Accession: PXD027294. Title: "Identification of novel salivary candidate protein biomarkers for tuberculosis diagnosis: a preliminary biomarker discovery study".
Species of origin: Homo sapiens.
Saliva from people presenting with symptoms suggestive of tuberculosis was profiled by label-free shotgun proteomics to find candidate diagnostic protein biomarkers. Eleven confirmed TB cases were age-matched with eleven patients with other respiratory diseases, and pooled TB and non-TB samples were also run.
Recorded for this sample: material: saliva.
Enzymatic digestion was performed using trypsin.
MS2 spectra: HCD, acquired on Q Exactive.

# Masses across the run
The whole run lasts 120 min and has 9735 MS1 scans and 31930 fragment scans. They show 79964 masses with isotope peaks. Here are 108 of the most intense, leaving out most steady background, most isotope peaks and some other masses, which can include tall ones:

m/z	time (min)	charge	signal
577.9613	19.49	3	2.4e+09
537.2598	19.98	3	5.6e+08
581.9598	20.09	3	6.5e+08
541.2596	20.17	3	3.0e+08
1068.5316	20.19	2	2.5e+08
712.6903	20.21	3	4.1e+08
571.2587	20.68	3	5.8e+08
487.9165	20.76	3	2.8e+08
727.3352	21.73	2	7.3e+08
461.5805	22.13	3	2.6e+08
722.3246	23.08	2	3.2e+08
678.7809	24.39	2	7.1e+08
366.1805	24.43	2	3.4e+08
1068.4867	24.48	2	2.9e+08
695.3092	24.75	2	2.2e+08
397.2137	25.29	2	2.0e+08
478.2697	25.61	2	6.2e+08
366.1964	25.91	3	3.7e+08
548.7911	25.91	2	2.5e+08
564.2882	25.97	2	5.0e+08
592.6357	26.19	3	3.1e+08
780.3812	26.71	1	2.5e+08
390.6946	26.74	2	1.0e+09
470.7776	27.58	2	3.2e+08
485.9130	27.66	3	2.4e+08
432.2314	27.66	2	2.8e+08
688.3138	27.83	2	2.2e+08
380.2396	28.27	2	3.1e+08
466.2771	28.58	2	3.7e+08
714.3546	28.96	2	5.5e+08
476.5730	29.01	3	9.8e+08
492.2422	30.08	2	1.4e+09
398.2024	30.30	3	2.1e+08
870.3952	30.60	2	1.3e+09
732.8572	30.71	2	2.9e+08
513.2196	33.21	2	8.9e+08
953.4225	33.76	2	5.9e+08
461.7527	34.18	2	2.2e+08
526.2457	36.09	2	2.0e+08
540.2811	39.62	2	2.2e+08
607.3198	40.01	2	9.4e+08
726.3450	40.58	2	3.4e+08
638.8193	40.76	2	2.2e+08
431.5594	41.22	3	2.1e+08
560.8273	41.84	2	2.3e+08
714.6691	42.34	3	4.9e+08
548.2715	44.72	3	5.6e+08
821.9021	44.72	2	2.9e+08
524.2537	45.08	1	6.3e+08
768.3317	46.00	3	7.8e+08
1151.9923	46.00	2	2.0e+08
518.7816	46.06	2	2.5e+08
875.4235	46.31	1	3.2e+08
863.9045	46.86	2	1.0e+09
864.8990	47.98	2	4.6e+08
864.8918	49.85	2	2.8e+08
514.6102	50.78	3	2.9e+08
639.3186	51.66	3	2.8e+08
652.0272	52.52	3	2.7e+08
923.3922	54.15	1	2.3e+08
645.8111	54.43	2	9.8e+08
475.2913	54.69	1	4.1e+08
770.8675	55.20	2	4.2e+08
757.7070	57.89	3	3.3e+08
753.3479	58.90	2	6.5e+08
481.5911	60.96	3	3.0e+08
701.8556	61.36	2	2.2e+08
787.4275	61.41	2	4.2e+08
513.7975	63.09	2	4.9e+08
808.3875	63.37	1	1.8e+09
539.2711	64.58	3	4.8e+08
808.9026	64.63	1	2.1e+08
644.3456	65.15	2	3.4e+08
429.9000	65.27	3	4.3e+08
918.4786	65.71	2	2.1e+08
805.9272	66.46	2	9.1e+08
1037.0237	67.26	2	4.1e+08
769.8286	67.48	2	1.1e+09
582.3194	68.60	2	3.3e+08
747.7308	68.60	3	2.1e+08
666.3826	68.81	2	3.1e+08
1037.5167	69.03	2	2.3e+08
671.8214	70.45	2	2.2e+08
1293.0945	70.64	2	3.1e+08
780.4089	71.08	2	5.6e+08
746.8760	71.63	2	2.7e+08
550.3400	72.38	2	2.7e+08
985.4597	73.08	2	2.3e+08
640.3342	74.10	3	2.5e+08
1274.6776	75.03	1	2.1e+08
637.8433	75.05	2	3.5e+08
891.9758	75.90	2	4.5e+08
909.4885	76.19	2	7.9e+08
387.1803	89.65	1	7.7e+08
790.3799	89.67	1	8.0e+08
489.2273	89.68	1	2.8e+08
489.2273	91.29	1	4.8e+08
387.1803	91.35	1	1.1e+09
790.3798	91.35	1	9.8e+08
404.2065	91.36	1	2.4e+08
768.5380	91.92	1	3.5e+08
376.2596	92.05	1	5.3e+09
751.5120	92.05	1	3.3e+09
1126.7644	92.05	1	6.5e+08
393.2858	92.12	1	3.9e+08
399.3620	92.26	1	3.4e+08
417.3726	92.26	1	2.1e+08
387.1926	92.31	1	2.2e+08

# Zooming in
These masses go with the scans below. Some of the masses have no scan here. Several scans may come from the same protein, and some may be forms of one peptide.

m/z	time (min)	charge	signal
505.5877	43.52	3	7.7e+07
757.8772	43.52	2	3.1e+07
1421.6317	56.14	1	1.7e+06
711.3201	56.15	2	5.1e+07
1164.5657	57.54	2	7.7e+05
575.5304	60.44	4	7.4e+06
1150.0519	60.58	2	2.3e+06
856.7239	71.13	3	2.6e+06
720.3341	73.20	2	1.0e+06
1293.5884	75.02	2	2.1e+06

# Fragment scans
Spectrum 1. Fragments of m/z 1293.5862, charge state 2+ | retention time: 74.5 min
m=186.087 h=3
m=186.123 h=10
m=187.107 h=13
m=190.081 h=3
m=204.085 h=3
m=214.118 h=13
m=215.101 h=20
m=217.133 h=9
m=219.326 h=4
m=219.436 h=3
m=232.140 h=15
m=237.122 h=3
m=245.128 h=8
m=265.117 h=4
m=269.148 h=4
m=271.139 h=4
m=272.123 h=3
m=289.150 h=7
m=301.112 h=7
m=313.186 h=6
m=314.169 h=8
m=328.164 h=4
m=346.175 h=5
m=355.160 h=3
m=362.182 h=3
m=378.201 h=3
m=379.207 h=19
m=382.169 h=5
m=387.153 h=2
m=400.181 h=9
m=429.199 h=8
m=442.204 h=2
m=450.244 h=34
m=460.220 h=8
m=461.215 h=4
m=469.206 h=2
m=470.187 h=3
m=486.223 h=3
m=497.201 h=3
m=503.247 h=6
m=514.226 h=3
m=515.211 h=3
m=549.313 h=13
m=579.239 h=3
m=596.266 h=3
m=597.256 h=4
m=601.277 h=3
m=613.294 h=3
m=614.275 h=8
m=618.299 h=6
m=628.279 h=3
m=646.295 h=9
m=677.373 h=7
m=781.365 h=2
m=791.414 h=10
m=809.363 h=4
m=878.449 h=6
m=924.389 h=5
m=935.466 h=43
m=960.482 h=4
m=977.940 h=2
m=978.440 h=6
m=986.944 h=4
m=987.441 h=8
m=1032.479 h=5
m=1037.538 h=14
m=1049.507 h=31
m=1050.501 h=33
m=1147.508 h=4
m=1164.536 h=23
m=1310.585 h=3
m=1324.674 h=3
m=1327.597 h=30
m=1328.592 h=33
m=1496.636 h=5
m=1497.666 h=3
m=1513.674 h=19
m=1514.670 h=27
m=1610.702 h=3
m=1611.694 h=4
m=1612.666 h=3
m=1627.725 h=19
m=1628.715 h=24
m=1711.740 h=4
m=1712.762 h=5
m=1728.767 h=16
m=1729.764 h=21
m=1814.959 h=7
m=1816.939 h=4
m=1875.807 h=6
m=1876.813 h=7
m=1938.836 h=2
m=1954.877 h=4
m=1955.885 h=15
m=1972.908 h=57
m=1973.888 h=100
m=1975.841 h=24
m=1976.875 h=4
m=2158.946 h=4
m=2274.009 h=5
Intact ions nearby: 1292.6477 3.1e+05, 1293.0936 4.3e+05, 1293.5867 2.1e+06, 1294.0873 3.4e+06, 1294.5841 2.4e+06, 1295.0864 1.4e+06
Fragment matches: 232.140 -> y2 +GR | 379.207 -> y3 +F | 450.244 -> y4 +A | 549.313 -> y5 +V | 677.373 -> y6 +Q | 791.414 -> y7 +N | 878.449 -> y8 +S | 935.466 -> y9 +G | 1049.507 -> y10 +N | 1164.536 -> y11 +D | 1327.597 -> y12 +Y | 1513.674 -> y13 +W | 1627.725 -> y14 +N | 1728.767 -> y15 +T | 1972.908 -> y17 +PF | 986.944 -> y17++ | 215.101 -> b2 +N(deam)V | 314.169 -> b3 +V | 429.199 -> b4 +D | 486.223 -> b5 +G | 614.275 -> b6 +Q | 362.182 -> y3-NH3 | 1032.479 -> y10-NH3 | 1147.508 -> y11-NH3 | 1310.585 -> y12-NH3 | 1496.636 -> y13-NH3 | 1610.702 -> y14-NH3 | 1711.740 -> y15-NH3 | 1954.877 -> y17-H2O | 1955.885 -> y17-NH3 | 977.940 -> y17-H2O++ | 978.440 -> y17-NH3++ | 596.266 -> b6-H2O | 597.256 -> b6-NH3 | 187.107 -> a2 | 186.087 -> internal-GQ | 217.133 -> internal-PF-CO | 245.128 -> internal-PF | 272.123 -> internal-VDG | 301.112 -> internal-DGQ | 328.164 -> internal-PFT-H2O | 346.175 -> internal-PFT | 400.181 -> internal-VDGQ | 460.220 -> internal-PFTN | 646.295 -> internal-PFTNW | 809.363 -> internal-PFTNWY | 987.441 -> y17++ isotope | 1050.501 -> y10 isotope | 1328.592 -> y12 isotope | 1514.670 -> y13 isotope | 1611.694 -> y14-NH3 isotope | 1628.715 -> y14 isotope | 1729.764 -> y15 isotope
Match: N(deam)VVDGQPFTNWYDNGSNQVAFGR (strong, 95%)

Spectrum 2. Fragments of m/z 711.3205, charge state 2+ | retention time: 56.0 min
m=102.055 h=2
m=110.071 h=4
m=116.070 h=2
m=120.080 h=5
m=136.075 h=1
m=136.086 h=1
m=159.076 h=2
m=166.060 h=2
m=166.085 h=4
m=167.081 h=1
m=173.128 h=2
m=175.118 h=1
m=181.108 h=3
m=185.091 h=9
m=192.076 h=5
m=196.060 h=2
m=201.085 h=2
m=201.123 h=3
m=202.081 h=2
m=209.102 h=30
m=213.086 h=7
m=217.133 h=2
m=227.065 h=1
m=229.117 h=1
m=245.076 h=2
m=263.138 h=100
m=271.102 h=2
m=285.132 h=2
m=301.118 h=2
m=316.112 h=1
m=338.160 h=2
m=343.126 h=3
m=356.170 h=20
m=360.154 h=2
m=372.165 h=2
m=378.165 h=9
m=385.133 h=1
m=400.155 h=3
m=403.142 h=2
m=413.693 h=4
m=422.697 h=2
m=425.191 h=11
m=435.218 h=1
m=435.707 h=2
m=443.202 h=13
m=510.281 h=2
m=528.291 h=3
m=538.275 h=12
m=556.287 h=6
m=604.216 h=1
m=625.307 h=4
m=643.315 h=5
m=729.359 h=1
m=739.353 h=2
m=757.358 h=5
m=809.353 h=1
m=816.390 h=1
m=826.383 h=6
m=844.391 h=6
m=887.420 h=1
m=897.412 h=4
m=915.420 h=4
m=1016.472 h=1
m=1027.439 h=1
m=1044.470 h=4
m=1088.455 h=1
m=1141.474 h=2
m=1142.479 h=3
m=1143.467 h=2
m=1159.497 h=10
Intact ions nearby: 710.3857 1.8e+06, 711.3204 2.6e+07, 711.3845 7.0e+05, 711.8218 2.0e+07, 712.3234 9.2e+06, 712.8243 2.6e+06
Fragment matches: 166.085 -> y1 +F | 263.138 -> y2 +P | 378.165 -> y3 +D | 209.102 -> b2 +AH | 356.170 -> b3 +F | 443.202 -> b4 +S | 556.287 -> b5 +I | 643.315 -> b6 +S | 757.358 -> b7 +N | 844.391 -> b8 +S | 422.697 -> b8++ | 915.420 -> b9 +A | 1044.470 -> b10 +E | 1159.497 -> b11 +D | 360.154 -> y3-H2O | 338.160 -> b3-H2O | 425.191 -> b4-H2O | 538.275 -> b5-H2O | 625.307 -> b6-H2O | 739.353 -> b7-H2O | 826.383 -> b8-H2O | 413.693 -> b8-H2O++ | 897.412 -> b9-H2O | 1027.439 -> b10-NH3 | 1142.479 -> b11-NH3 | 181.108 -> a2 | 528.291 -> a5 | 1016.472 -> a10 | 159.076 -> internal-SA | 173.128 -> internal-SI-CO | 185.091 -> internal-DP-CO | 201.085 -> internal-AE | 201.123 -> internal-SI | 202.081 -> internal-SN | 213.086 -> internal-DP | 227.065 -> internal-ED-H2O | 245.076 -> internal-ED | 285.132 -> internal-HF | 316.112 -> internal-AED | 372.165 -> internal-HFS | 403.142 -> internal-SAED | 102.055 -> imm. E | 110.071 -> imm. H | 120.080 -> imm. F
Match: AHFSISNSAEDPF (very strong, 99%)

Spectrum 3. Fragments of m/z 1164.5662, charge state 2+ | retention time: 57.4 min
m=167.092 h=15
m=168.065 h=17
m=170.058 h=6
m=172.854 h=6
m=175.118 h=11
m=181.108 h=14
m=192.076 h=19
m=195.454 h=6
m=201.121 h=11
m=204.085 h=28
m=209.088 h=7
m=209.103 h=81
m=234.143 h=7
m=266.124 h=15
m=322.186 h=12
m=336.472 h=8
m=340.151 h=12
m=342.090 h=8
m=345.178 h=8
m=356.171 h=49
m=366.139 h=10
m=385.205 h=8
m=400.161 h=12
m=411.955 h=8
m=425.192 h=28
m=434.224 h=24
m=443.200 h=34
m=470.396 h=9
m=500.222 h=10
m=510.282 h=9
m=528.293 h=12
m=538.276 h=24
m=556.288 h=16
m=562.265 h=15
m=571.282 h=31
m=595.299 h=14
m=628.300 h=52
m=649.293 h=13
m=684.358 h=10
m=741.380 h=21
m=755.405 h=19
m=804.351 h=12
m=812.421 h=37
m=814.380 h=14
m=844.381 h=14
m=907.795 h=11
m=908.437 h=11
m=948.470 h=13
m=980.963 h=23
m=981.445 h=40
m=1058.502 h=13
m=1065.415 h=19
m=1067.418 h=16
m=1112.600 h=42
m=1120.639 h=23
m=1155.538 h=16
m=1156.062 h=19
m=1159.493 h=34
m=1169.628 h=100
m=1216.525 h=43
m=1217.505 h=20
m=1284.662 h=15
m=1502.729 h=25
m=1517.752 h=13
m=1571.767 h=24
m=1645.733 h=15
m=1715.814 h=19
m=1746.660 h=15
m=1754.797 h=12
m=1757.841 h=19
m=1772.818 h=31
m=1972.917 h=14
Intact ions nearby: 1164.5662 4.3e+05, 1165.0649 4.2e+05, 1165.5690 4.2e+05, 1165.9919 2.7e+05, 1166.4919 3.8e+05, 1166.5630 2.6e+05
Fragment matches: 234.143 -> y2 +SK | 434.224 -> y4 +AE | 628.300 -> y5 +H(cam) | 741.380 -> y6 +I | 812.421 -> y7 +A | 1169.628 -> y10 +PFI | 1284.662 -> y11 +D | 1571.767 -> y14 +SAE | 1772.818 -> y16 +SN | 1972.917 -> y18 +SI | 209.103 -> b2 +AH | 356.171 -> b3 +F | 443.200 -> b4 +S | 556.288 -> b5 +I | 844.381 -> b8 +SNS | 1159.493 -> b11 +AED | 345.178 -> y3-H2O | 1754.797 -> y16-H2O | 425.192 -> b4-H2O | 538.276 -> b5-H2O | 181.108 -> a2 | 528.293 -> a5 | 1155.538 -> p-H2O++ | 1156.062 -> p-NH3++ | 201.121 -> internal-SI | 266.124 -> internal-H(cam)A
Match: AHFSISNSAEDPFIAIH(cam)AESK (weak, 50%); alternatively AHFSISNSAED(cam)PFIAIHAESK (very weak, 20%)
These differ only in where the modification sits.

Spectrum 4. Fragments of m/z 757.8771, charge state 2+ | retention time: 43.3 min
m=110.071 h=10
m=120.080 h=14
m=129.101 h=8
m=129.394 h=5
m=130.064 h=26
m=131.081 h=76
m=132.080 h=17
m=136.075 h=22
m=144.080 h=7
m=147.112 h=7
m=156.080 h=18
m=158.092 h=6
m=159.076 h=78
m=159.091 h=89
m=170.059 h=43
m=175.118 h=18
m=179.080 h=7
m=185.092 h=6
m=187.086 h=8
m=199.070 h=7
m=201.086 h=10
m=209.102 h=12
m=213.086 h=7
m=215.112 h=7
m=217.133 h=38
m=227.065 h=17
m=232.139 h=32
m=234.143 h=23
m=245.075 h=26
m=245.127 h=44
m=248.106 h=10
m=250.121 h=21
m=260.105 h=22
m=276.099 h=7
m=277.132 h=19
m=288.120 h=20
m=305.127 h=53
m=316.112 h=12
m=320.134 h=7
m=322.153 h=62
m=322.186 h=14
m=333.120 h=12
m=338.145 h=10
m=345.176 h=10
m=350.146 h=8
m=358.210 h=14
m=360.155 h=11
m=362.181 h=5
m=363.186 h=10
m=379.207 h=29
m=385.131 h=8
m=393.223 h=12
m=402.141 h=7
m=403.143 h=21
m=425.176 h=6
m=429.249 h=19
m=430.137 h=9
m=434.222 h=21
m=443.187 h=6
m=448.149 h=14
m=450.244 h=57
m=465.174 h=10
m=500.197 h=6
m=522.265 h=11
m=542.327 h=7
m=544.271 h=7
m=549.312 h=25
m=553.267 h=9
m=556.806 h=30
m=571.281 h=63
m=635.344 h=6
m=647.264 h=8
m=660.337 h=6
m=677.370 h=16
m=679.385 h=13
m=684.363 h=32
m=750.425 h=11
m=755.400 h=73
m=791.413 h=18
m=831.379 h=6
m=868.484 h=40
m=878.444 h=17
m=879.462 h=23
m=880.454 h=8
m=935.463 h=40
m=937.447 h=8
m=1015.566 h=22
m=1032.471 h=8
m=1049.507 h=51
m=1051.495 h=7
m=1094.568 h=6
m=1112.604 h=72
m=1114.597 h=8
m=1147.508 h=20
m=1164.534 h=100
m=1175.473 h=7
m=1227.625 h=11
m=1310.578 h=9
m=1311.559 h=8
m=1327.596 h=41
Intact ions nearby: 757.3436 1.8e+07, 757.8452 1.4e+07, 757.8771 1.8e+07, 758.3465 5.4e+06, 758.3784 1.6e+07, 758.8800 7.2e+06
Fragment matches: 147.112 -> y1 +K | 234.143 -> y2 +S | 363.186 -> y3 +E | 434.222 -> y4 +A | 571.281 -> y5 +H | 684.363 -> y6 +I | 755.400 -> y7 +A | 868.484 -> y8 +I | 1112.604 -> y10 +PF | 556.806 -> y10++ | 1227.625 -> y11 +D | 159.076 -> b2 +SA | 288.120 -> b3 +E | 403.143 -> b4 +D | 500.197 -> b5 +P | 647.264 -> b6 +F | 831.379 -> b8 +IA | 129.101 -> y1-H2O | 345.176 -> y3-H2O | 553.267 -> y5-H2O | 385.131 -> b4-H2O | 131.081 -> a2 | 316.112 -> internal-AED | 320.134 -> internal-HAE-H2O | 322.186 -> internal-AIH | 338.145 -> internal-HAE | 358.210 -> internal-PFI | 360.155 -> internal-DPF | 393.223 -> internal-AIHA | 425.176 -> internal-HAES | 429.249 -> internal-PFIA | 542.327 -> internal-PFIAI | 679.385 -> internal-PFIAIH | 110.071 -> imm. H | 120.080 -> imm. F
Match: SAEDPFIAIHAESK (very strong, 99%)

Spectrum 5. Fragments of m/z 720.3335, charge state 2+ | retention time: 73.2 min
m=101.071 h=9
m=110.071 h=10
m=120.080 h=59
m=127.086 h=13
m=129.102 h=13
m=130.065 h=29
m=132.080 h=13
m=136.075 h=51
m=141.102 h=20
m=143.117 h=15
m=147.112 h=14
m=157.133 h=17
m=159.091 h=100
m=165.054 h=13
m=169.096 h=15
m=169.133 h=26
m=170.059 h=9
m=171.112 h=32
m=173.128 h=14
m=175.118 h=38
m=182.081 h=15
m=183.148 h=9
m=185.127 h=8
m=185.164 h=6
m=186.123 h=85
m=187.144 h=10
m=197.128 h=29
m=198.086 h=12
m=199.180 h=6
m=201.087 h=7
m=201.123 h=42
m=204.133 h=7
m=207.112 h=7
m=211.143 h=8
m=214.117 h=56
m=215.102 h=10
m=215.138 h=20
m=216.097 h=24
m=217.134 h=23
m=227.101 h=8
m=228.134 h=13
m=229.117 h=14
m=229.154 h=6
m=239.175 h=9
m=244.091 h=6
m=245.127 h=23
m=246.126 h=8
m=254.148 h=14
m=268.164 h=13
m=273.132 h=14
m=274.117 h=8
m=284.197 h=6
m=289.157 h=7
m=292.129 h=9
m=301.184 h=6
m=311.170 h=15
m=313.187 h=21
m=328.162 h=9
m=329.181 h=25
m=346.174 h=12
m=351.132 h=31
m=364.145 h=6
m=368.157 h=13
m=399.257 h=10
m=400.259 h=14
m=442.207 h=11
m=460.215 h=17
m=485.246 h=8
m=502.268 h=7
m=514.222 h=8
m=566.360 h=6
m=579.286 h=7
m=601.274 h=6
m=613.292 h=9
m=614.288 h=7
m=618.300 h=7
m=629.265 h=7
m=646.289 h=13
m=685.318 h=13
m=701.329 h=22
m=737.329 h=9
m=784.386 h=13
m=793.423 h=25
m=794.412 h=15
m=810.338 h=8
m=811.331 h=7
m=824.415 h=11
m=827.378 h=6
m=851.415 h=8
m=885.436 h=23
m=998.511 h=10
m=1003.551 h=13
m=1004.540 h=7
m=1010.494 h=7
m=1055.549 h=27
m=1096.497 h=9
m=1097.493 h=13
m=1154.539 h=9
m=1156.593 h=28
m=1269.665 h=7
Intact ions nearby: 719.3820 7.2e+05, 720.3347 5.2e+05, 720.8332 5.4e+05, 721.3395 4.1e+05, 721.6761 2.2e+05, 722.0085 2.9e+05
Fragment matches: 182.081 -> y1 +Y | 368.157 -> y2 +W | 827.378 -> y6 | 214.117 -> b2 +NV | 313.187 -> b3 +V | 613.292 -> b6 +DGQ | 810.338 -> y6-NH3 | 186.123 -> a2 | 328.162 -> internal-PFT-H2O | 346.174 -> internal-PFT | 460.215 -> internal-PFTN | 101.071 -> imm. Q | 120.080 -> imm. F | 136.075 -> imm. Y | 159.091 -> imm. W
Match: NVVDGQPFTNWY (moderate, 65%)

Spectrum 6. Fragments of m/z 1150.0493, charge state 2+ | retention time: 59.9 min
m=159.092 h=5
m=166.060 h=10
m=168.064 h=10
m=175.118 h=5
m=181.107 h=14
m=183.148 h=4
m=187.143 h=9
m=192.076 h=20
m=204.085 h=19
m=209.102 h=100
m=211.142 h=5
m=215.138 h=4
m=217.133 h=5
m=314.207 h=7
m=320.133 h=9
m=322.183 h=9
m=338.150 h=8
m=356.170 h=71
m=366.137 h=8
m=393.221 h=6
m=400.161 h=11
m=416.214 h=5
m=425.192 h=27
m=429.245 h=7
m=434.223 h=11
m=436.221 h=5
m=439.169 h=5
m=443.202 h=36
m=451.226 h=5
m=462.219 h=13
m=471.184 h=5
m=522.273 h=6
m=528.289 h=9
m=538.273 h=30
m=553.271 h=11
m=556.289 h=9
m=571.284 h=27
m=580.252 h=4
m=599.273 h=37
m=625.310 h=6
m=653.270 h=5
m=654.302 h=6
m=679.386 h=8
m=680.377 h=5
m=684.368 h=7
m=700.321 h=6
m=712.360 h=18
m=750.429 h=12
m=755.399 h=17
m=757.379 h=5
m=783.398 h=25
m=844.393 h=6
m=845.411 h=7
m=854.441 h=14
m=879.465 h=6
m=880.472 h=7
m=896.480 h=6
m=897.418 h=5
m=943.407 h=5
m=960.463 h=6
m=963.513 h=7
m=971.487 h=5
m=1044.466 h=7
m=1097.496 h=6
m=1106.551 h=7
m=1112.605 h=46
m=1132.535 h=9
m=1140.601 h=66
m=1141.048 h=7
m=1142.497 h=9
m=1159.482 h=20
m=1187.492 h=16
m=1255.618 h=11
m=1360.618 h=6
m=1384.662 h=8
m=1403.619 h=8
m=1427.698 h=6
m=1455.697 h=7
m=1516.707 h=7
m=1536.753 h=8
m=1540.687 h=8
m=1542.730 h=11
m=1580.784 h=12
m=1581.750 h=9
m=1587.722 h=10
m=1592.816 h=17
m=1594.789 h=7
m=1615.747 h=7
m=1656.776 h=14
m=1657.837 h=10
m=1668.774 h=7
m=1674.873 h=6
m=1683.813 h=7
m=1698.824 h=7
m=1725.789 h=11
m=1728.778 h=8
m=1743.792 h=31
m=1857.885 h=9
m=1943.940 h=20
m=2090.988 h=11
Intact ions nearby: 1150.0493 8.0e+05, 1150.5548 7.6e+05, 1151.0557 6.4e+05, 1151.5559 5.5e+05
Against scan 2, the neutral mass is about 877.46 Da heavier. The peaks in common include scan 2's b2, b3, b4, b5, b8, b10 and b11. Moved by the same mass: that scan's y2 to 1140.601 (y10 here), y3 to 1255.618 (y11 here).
Fragment matches: 462.219 -> y4 | 599.273 -> y5 +H | 712.360 -> y6 +I | 783.398 -> y7 +A | 896.480 -> y8 +I | 1140.601 -> y10 +PF | 1255.618 -> y11 +D | 1384.662 -> y12 +E | 1455.697 -> y13 +A | 1542.730 -> y14 +S | 1656.776 -> y15 +N | 1743.792 -> y16 +S | 1943.940 -> y18 +SI | 2090.988 -> y19 +F | 209.102 -> b2 +AH | 356.170 -> b3 +F | 443.202 -> b4 +S | 556.289 -> b5 +I | 844.393 -> b8 +SNS | 1044.466 -> b10 +AE | 1159.482 -> b11 +D | 580.252 -> b11++ | 1403.619 -> b13 +PF | 1516.707 -> b14 +I | 1587.722 -> b15 +A | 879.465 -> y8-NH3 | 1725.789 -> y16-H2O | 425.192 -> b4-H2O | 538.273 -> b5-H2O | 625.310 -> b6-H2O | 897.418 -> b9-H2O | 1683.813 -> b16-NH3 | 181.107 -> a2 | 528.289 -> a5 | 1141.048 -> p-H2O++ | 322.183 -> internal-AIH | 393.221 -> internal-AIHA | 429.245 -> internal-PFIA | 451.226 -> internal-IHAE | 679.386 -> internal-PFIAIH | 880.472 -> y8-NH3 isotope
Match: AHFSISNSAEDPFIAIHAES(fo)K (moderate, 75%)

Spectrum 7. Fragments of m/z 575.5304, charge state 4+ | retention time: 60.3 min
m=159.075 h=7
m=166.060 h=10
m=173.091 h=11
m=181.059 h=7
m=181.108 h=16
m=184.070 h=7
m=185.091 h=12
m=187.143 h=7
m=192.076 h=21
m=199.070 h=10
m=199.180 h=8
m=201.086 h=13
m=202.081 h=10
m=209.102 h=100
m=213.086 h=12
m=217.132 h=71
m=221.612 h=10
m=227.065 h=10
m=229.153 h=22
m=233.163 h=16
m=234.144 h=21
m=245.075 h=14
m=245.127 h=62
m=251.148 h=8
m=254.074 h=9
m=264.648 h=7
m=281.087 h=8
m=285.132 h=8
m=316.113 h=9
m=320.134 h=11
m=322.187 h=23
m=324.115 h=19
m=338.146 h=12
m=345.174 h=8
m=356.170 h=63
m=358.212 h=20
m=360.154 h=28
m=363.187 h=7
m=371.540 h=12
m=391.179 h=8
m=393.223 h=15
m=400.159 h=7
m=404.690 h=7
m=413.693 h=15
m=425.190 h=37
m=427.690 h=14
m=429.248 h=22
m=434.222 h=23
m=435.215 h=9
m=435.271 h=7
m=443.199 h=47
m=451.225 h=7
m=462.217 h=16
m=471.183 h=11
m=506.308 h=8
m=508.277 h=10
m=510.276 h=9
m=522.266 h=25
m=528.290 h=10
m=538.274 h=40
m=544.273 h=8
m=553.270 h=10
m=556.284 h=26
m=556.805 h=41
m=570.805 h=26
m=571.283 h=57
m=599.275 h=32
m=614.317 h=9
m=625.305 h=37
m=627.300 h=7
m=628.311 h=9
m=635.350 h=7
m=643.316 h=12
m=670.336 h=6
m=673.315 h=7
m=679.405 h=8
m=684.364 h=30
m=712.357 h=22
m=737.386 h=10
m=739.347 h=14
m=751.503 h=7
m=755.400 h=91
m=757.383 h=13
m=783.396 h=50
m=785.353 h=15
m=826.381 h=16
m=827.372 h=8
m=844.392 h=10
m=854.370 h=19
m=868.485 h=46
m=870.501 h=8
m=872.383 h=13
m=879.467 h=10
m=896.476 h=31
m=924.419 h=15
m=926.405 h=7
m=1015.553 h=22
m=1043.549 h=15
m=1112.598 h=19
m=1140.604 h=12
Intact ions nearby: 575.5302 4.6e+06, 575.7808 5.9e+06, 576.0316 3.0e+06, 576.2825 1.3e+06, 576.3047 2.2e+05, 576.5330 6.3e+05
Against scan 4, the neutral mass is about 784.35 Da heavier. Recurring here: scan 4's y3, y4, y5, y6, y7, y8, y10 and y10++.
Fragment matches: 234.144 -> y2 +SK | 363.187 -> y3 +E | 434.222 -> y4 +A | 571.283 -> y5 +H | 684.364 -> y6 +I | 755.400 -> y7 +A | 868.485 -> y8 +I | 1015.553 -> y9 +F | 508.277 -> y9++ | 1112.598 -> y10 +P | 556.805 -> y10++ | 371.540 -> y10+++ | 614.317 -> y11++ +D | 209.102 -> b2 +AH | 356.170 -> b3 +F | 443.199 -> b4 +S | 556.284 -> b5 +I | 643.316 -> b6 +S | 872.383 -> b8 +NS(fo) | 345.174 -> y3-H2O | 173.091 -> y3-H2O++ | 553.270 -> y5-H2O | 737.386 -> y7-H2O | 425.190 -> b4-H2O | 538.274 -> b5-H2O | 625.305 -> b6-H2O | 739.347 -> b7-H2O | 854.370 -> b8-H2O | 427.690 -> b8-H2O++ | 181.108 -> a2 | 528.290 -> a5 | 844.392 -> a8 | 184.070 -> internal-SN-H2O | 185.091 -> internal-DP-CO | 201.086 -> internal-AE | 202.081 -> internal-SN | 213.086 -> internal-DP | 217.132 -> internal-PF-CO | 227.065 -> internal-ED-H2O | 245.075 -> internal-ED | 245.127 -> internal-PF | 251.148 -> internal-IH | 285.132 -> internal-HF | 316.113 -> internal-S(fo)AE | 320.134 -> internal-HAE-H2O | 322.187 -> internal-AIH | 338.146 -> internal-HAE | 358.212 -> internal-PFI | 360.154 -> internal-DPF | 393.223 -> internal-AIHA | 429.248 -> internal-PFIA | 435.271 -> internal-IAIH | 451.225 -> internal-IHAE
Match: AHFSISNS(fo)AEDPFIAIHAESK (moderate, 75%)

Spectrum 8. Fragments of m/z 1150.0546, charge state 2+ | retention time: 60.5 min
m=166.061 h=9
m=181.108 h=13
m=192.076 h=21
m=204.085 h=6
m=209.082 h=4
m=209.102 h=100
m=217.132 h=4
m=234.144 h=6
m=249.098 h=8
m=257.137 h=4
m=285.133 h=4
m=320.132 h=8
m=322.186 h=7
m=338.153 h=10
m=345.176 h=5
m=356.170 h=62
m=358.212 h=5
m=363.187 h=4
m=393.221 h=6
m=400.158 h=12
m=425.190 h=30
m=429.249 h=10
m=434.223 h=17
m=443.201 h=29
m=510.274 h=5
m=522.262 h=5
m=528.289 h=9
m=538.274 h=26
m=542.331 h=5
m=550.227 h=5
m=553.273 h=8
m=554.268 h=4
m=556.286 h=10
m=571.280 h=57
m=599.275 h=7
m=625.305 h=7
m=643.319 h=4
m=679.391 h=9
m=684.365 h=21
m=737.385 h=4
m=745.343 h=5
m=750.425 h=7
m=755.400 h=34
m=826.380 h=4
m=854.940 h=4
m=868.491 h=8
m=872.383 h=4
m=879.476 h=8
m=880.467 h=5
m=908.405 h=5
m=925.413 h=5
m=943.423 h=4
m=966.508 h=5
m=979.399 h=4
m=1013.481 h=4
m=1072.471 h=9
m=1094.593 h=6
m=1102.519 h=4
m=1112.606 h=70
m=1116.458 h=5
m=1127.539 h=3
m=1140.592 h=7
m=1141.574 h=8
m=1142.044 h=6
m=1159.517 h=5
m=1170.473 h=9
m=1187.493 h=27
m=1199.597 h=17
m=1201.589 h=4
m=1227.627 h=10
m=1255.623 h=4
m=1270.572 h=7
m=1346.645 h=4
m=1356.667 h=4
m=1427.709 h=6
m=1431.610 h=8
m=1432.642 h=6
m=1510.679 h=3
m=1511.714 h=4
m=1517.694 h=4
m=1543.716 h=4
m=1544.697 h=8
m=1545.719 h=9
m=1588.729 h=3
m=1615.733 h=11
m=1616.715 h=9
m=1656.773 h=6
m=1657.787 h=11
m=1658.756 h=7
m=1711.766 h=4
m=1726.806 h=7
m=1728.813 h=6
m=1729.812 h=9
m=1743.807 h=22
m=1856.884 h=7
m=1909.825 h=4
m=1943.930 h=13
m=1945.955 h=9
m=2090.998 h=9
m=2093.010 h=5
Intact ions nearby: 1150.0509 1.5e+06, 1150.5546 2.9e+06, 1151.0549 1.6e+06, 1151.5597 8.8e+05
Compared with scan 4, this peptide measures about 784.35 Da heavier. Recurring here: that scan's y3, y4, y5, y6, y7, y8, y10 and y11. Moved by the same mass: that scan's b2 to 943.423 (b9 here), b3 to 1072.471 (b10 here), b4 to 1187.493 (b11 here), b6 to 1431.610 (b13 here), b8 to 1615.733 (b15 here).
Fragment matches: 234.144 -> y2 +SK | 363.187 -> y3 +E | 434.223 -> y4 +A | 571.280 -> y5 +H | 684.365 -> y6 +I | 755.400 -> y7 +A | 868.491 -> y8 +I | 1112.606 -> y10 +PF | 1227.627 -> y11 +D | 1356.667 -> y12 +E | 1427.709 -> y13 +A | 1656.773 -> y15 +NS(fo) | 1743.807 -> y16 +S | 1856.884 -> y17 +I | 1943.930 -> y18 +S | 2090.998 -> y19 +F | 209.102 -> b2 +AH | 356.170 -> b3 +F | 443.201 -> b4 +S | 556.286 -> b5 +I | 643.319 -> b6 +S | 872.383 -> b8 +NS(fo) | 943.423 -> b9 +A | 1072.471 -> b10 +E | 1187.493 -> b11 +D | 1431.610 -> b13 +PF | 1544.697 -> b14 +I | 1615.733 -> b15 +A | 1728.813 -> b16 +I | 345.176 -> y3-H2O | 553.273 -> y5-H2O | 737.385 -> y7-H2O | 1094.593 -> y10-H2O | 425.190 -> b4-H2O | 538.274 -> b5-H2O | 625.305 -> b6-H2O | 925.413 -> b9-H2O | 1170.473 -> b11-NH3 | 181.108 -> a2 | 528.289 -> a5 | 257.137 -> internal-HF-CO | 285.133 -> internal-HF | 322.186 -> internal-AIH | 358.212 -> internal-PFI | 393.221 -> internal-AIHA | 429.249 -> internal-PFIA | 542.331 -> internal-PFIAI | 679.391 -> internal-PFIAIH | 1657.787 -> y15 isotope | 1729.812 -> b16 isotope
Match: AHFSISNS(fo)AEDPFIAIHAESK (strong, 90%)

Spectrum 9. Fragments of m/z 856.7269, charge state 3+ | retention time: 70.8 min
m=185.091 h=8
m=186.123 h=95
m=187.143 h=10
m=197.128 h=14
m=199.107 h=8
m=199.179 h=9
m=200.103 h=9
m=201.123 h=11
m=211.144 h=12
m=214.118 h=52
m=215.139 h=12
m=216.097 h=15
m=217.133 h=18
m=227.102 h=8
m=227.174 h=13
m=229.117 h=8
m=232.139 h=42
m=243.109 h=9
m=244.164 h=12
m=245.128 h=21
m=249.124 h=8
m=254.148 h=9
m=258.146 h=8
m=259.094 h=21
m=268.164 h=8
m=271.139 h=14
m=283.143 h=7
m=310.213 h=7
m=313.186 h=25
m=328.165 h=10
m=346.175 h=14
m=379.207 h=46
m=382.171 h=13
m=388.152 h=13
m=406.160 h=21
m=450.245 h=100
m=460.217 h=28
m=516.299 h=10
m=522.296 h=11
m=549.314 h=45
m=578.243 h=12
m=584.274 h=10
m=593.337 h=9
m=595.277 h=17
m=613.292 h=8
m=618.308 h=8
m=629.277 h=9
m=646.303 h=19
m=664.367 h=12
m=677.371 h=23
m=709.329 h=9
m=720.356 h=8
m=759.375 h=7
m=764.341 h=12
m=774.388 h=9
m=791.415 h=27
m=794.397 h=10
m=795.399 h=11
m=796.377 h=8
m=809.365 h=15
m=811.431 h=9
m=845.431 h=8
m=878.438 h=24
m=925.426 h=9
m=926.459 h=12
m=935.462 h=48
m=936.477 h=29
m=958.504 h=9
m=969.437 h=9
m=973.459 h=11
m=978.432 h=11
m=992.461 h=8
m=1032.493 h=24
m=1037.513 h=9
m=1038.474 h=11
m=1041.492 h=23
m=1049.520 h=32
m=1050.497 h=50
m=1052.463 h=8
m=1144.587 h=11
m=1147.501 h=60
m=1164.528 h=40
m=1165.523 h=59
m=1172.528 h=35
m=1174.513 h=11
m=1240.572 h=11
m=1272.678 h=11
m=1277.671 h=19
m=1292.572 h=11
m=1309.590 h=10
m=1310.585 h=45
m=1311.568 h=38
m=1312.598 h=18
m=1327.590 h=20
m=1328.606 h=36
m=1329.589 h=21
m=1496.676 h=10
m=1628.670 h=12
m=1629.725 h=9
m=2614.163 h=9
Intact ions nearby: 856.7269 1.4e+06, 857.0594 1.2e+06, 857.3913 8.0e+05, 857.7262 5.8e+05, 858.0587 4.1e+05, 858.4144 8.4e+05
Fragment matches: -
Match: no confident match

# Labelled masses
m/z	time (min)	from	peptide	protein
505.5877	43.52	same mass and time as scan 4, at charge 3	SAEDPFIAIHAESK	AMY1A (or a close relative)
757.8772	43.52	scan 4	SAEDPFIAIHAESK	AMY1A (or a close relative)
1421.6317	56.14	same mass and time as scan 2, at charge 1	AHFSISNSAEDPF	AMY1A (or a close relative)
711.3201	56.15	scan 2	AHFSISNSAEDPF	AMY1A (or a close relative)
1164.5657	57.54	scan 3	AHFSISNSAEDPFIAIH(cam)AESK (only a guess)	AMY1A (or a close relative), if the peptide is right
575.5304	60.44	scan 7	AHFSISNS(fo)AEDPFIAIHAESK (uncertain)	AMY1A (or a close relative), if the peptide is right
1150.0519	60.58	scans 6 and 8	AHFSISNS(fo)AEDPFIAIHAESK	AMY1A (or a close relative)
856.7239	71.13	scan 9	unassigned	-
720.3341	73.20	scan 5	NVVDGQPFTNWY (uncertain)	AMY1A (or a close relative), if the peptide is right
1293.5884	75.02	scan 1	N(deam)VVDGQPFTNWYDNGSNQVAFGR	AMY1A (or a close relative)

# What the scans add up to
- Scans 1, 2, 4 and 8: 4 peptides of Alpha-amylase 1A (AMY1A, P0DUB6). These scans cover residues 414-436 and 490-510 of its 511 residues. Each could also come from a close relative. Scans 3, 5, 6 and 7 may belong here too.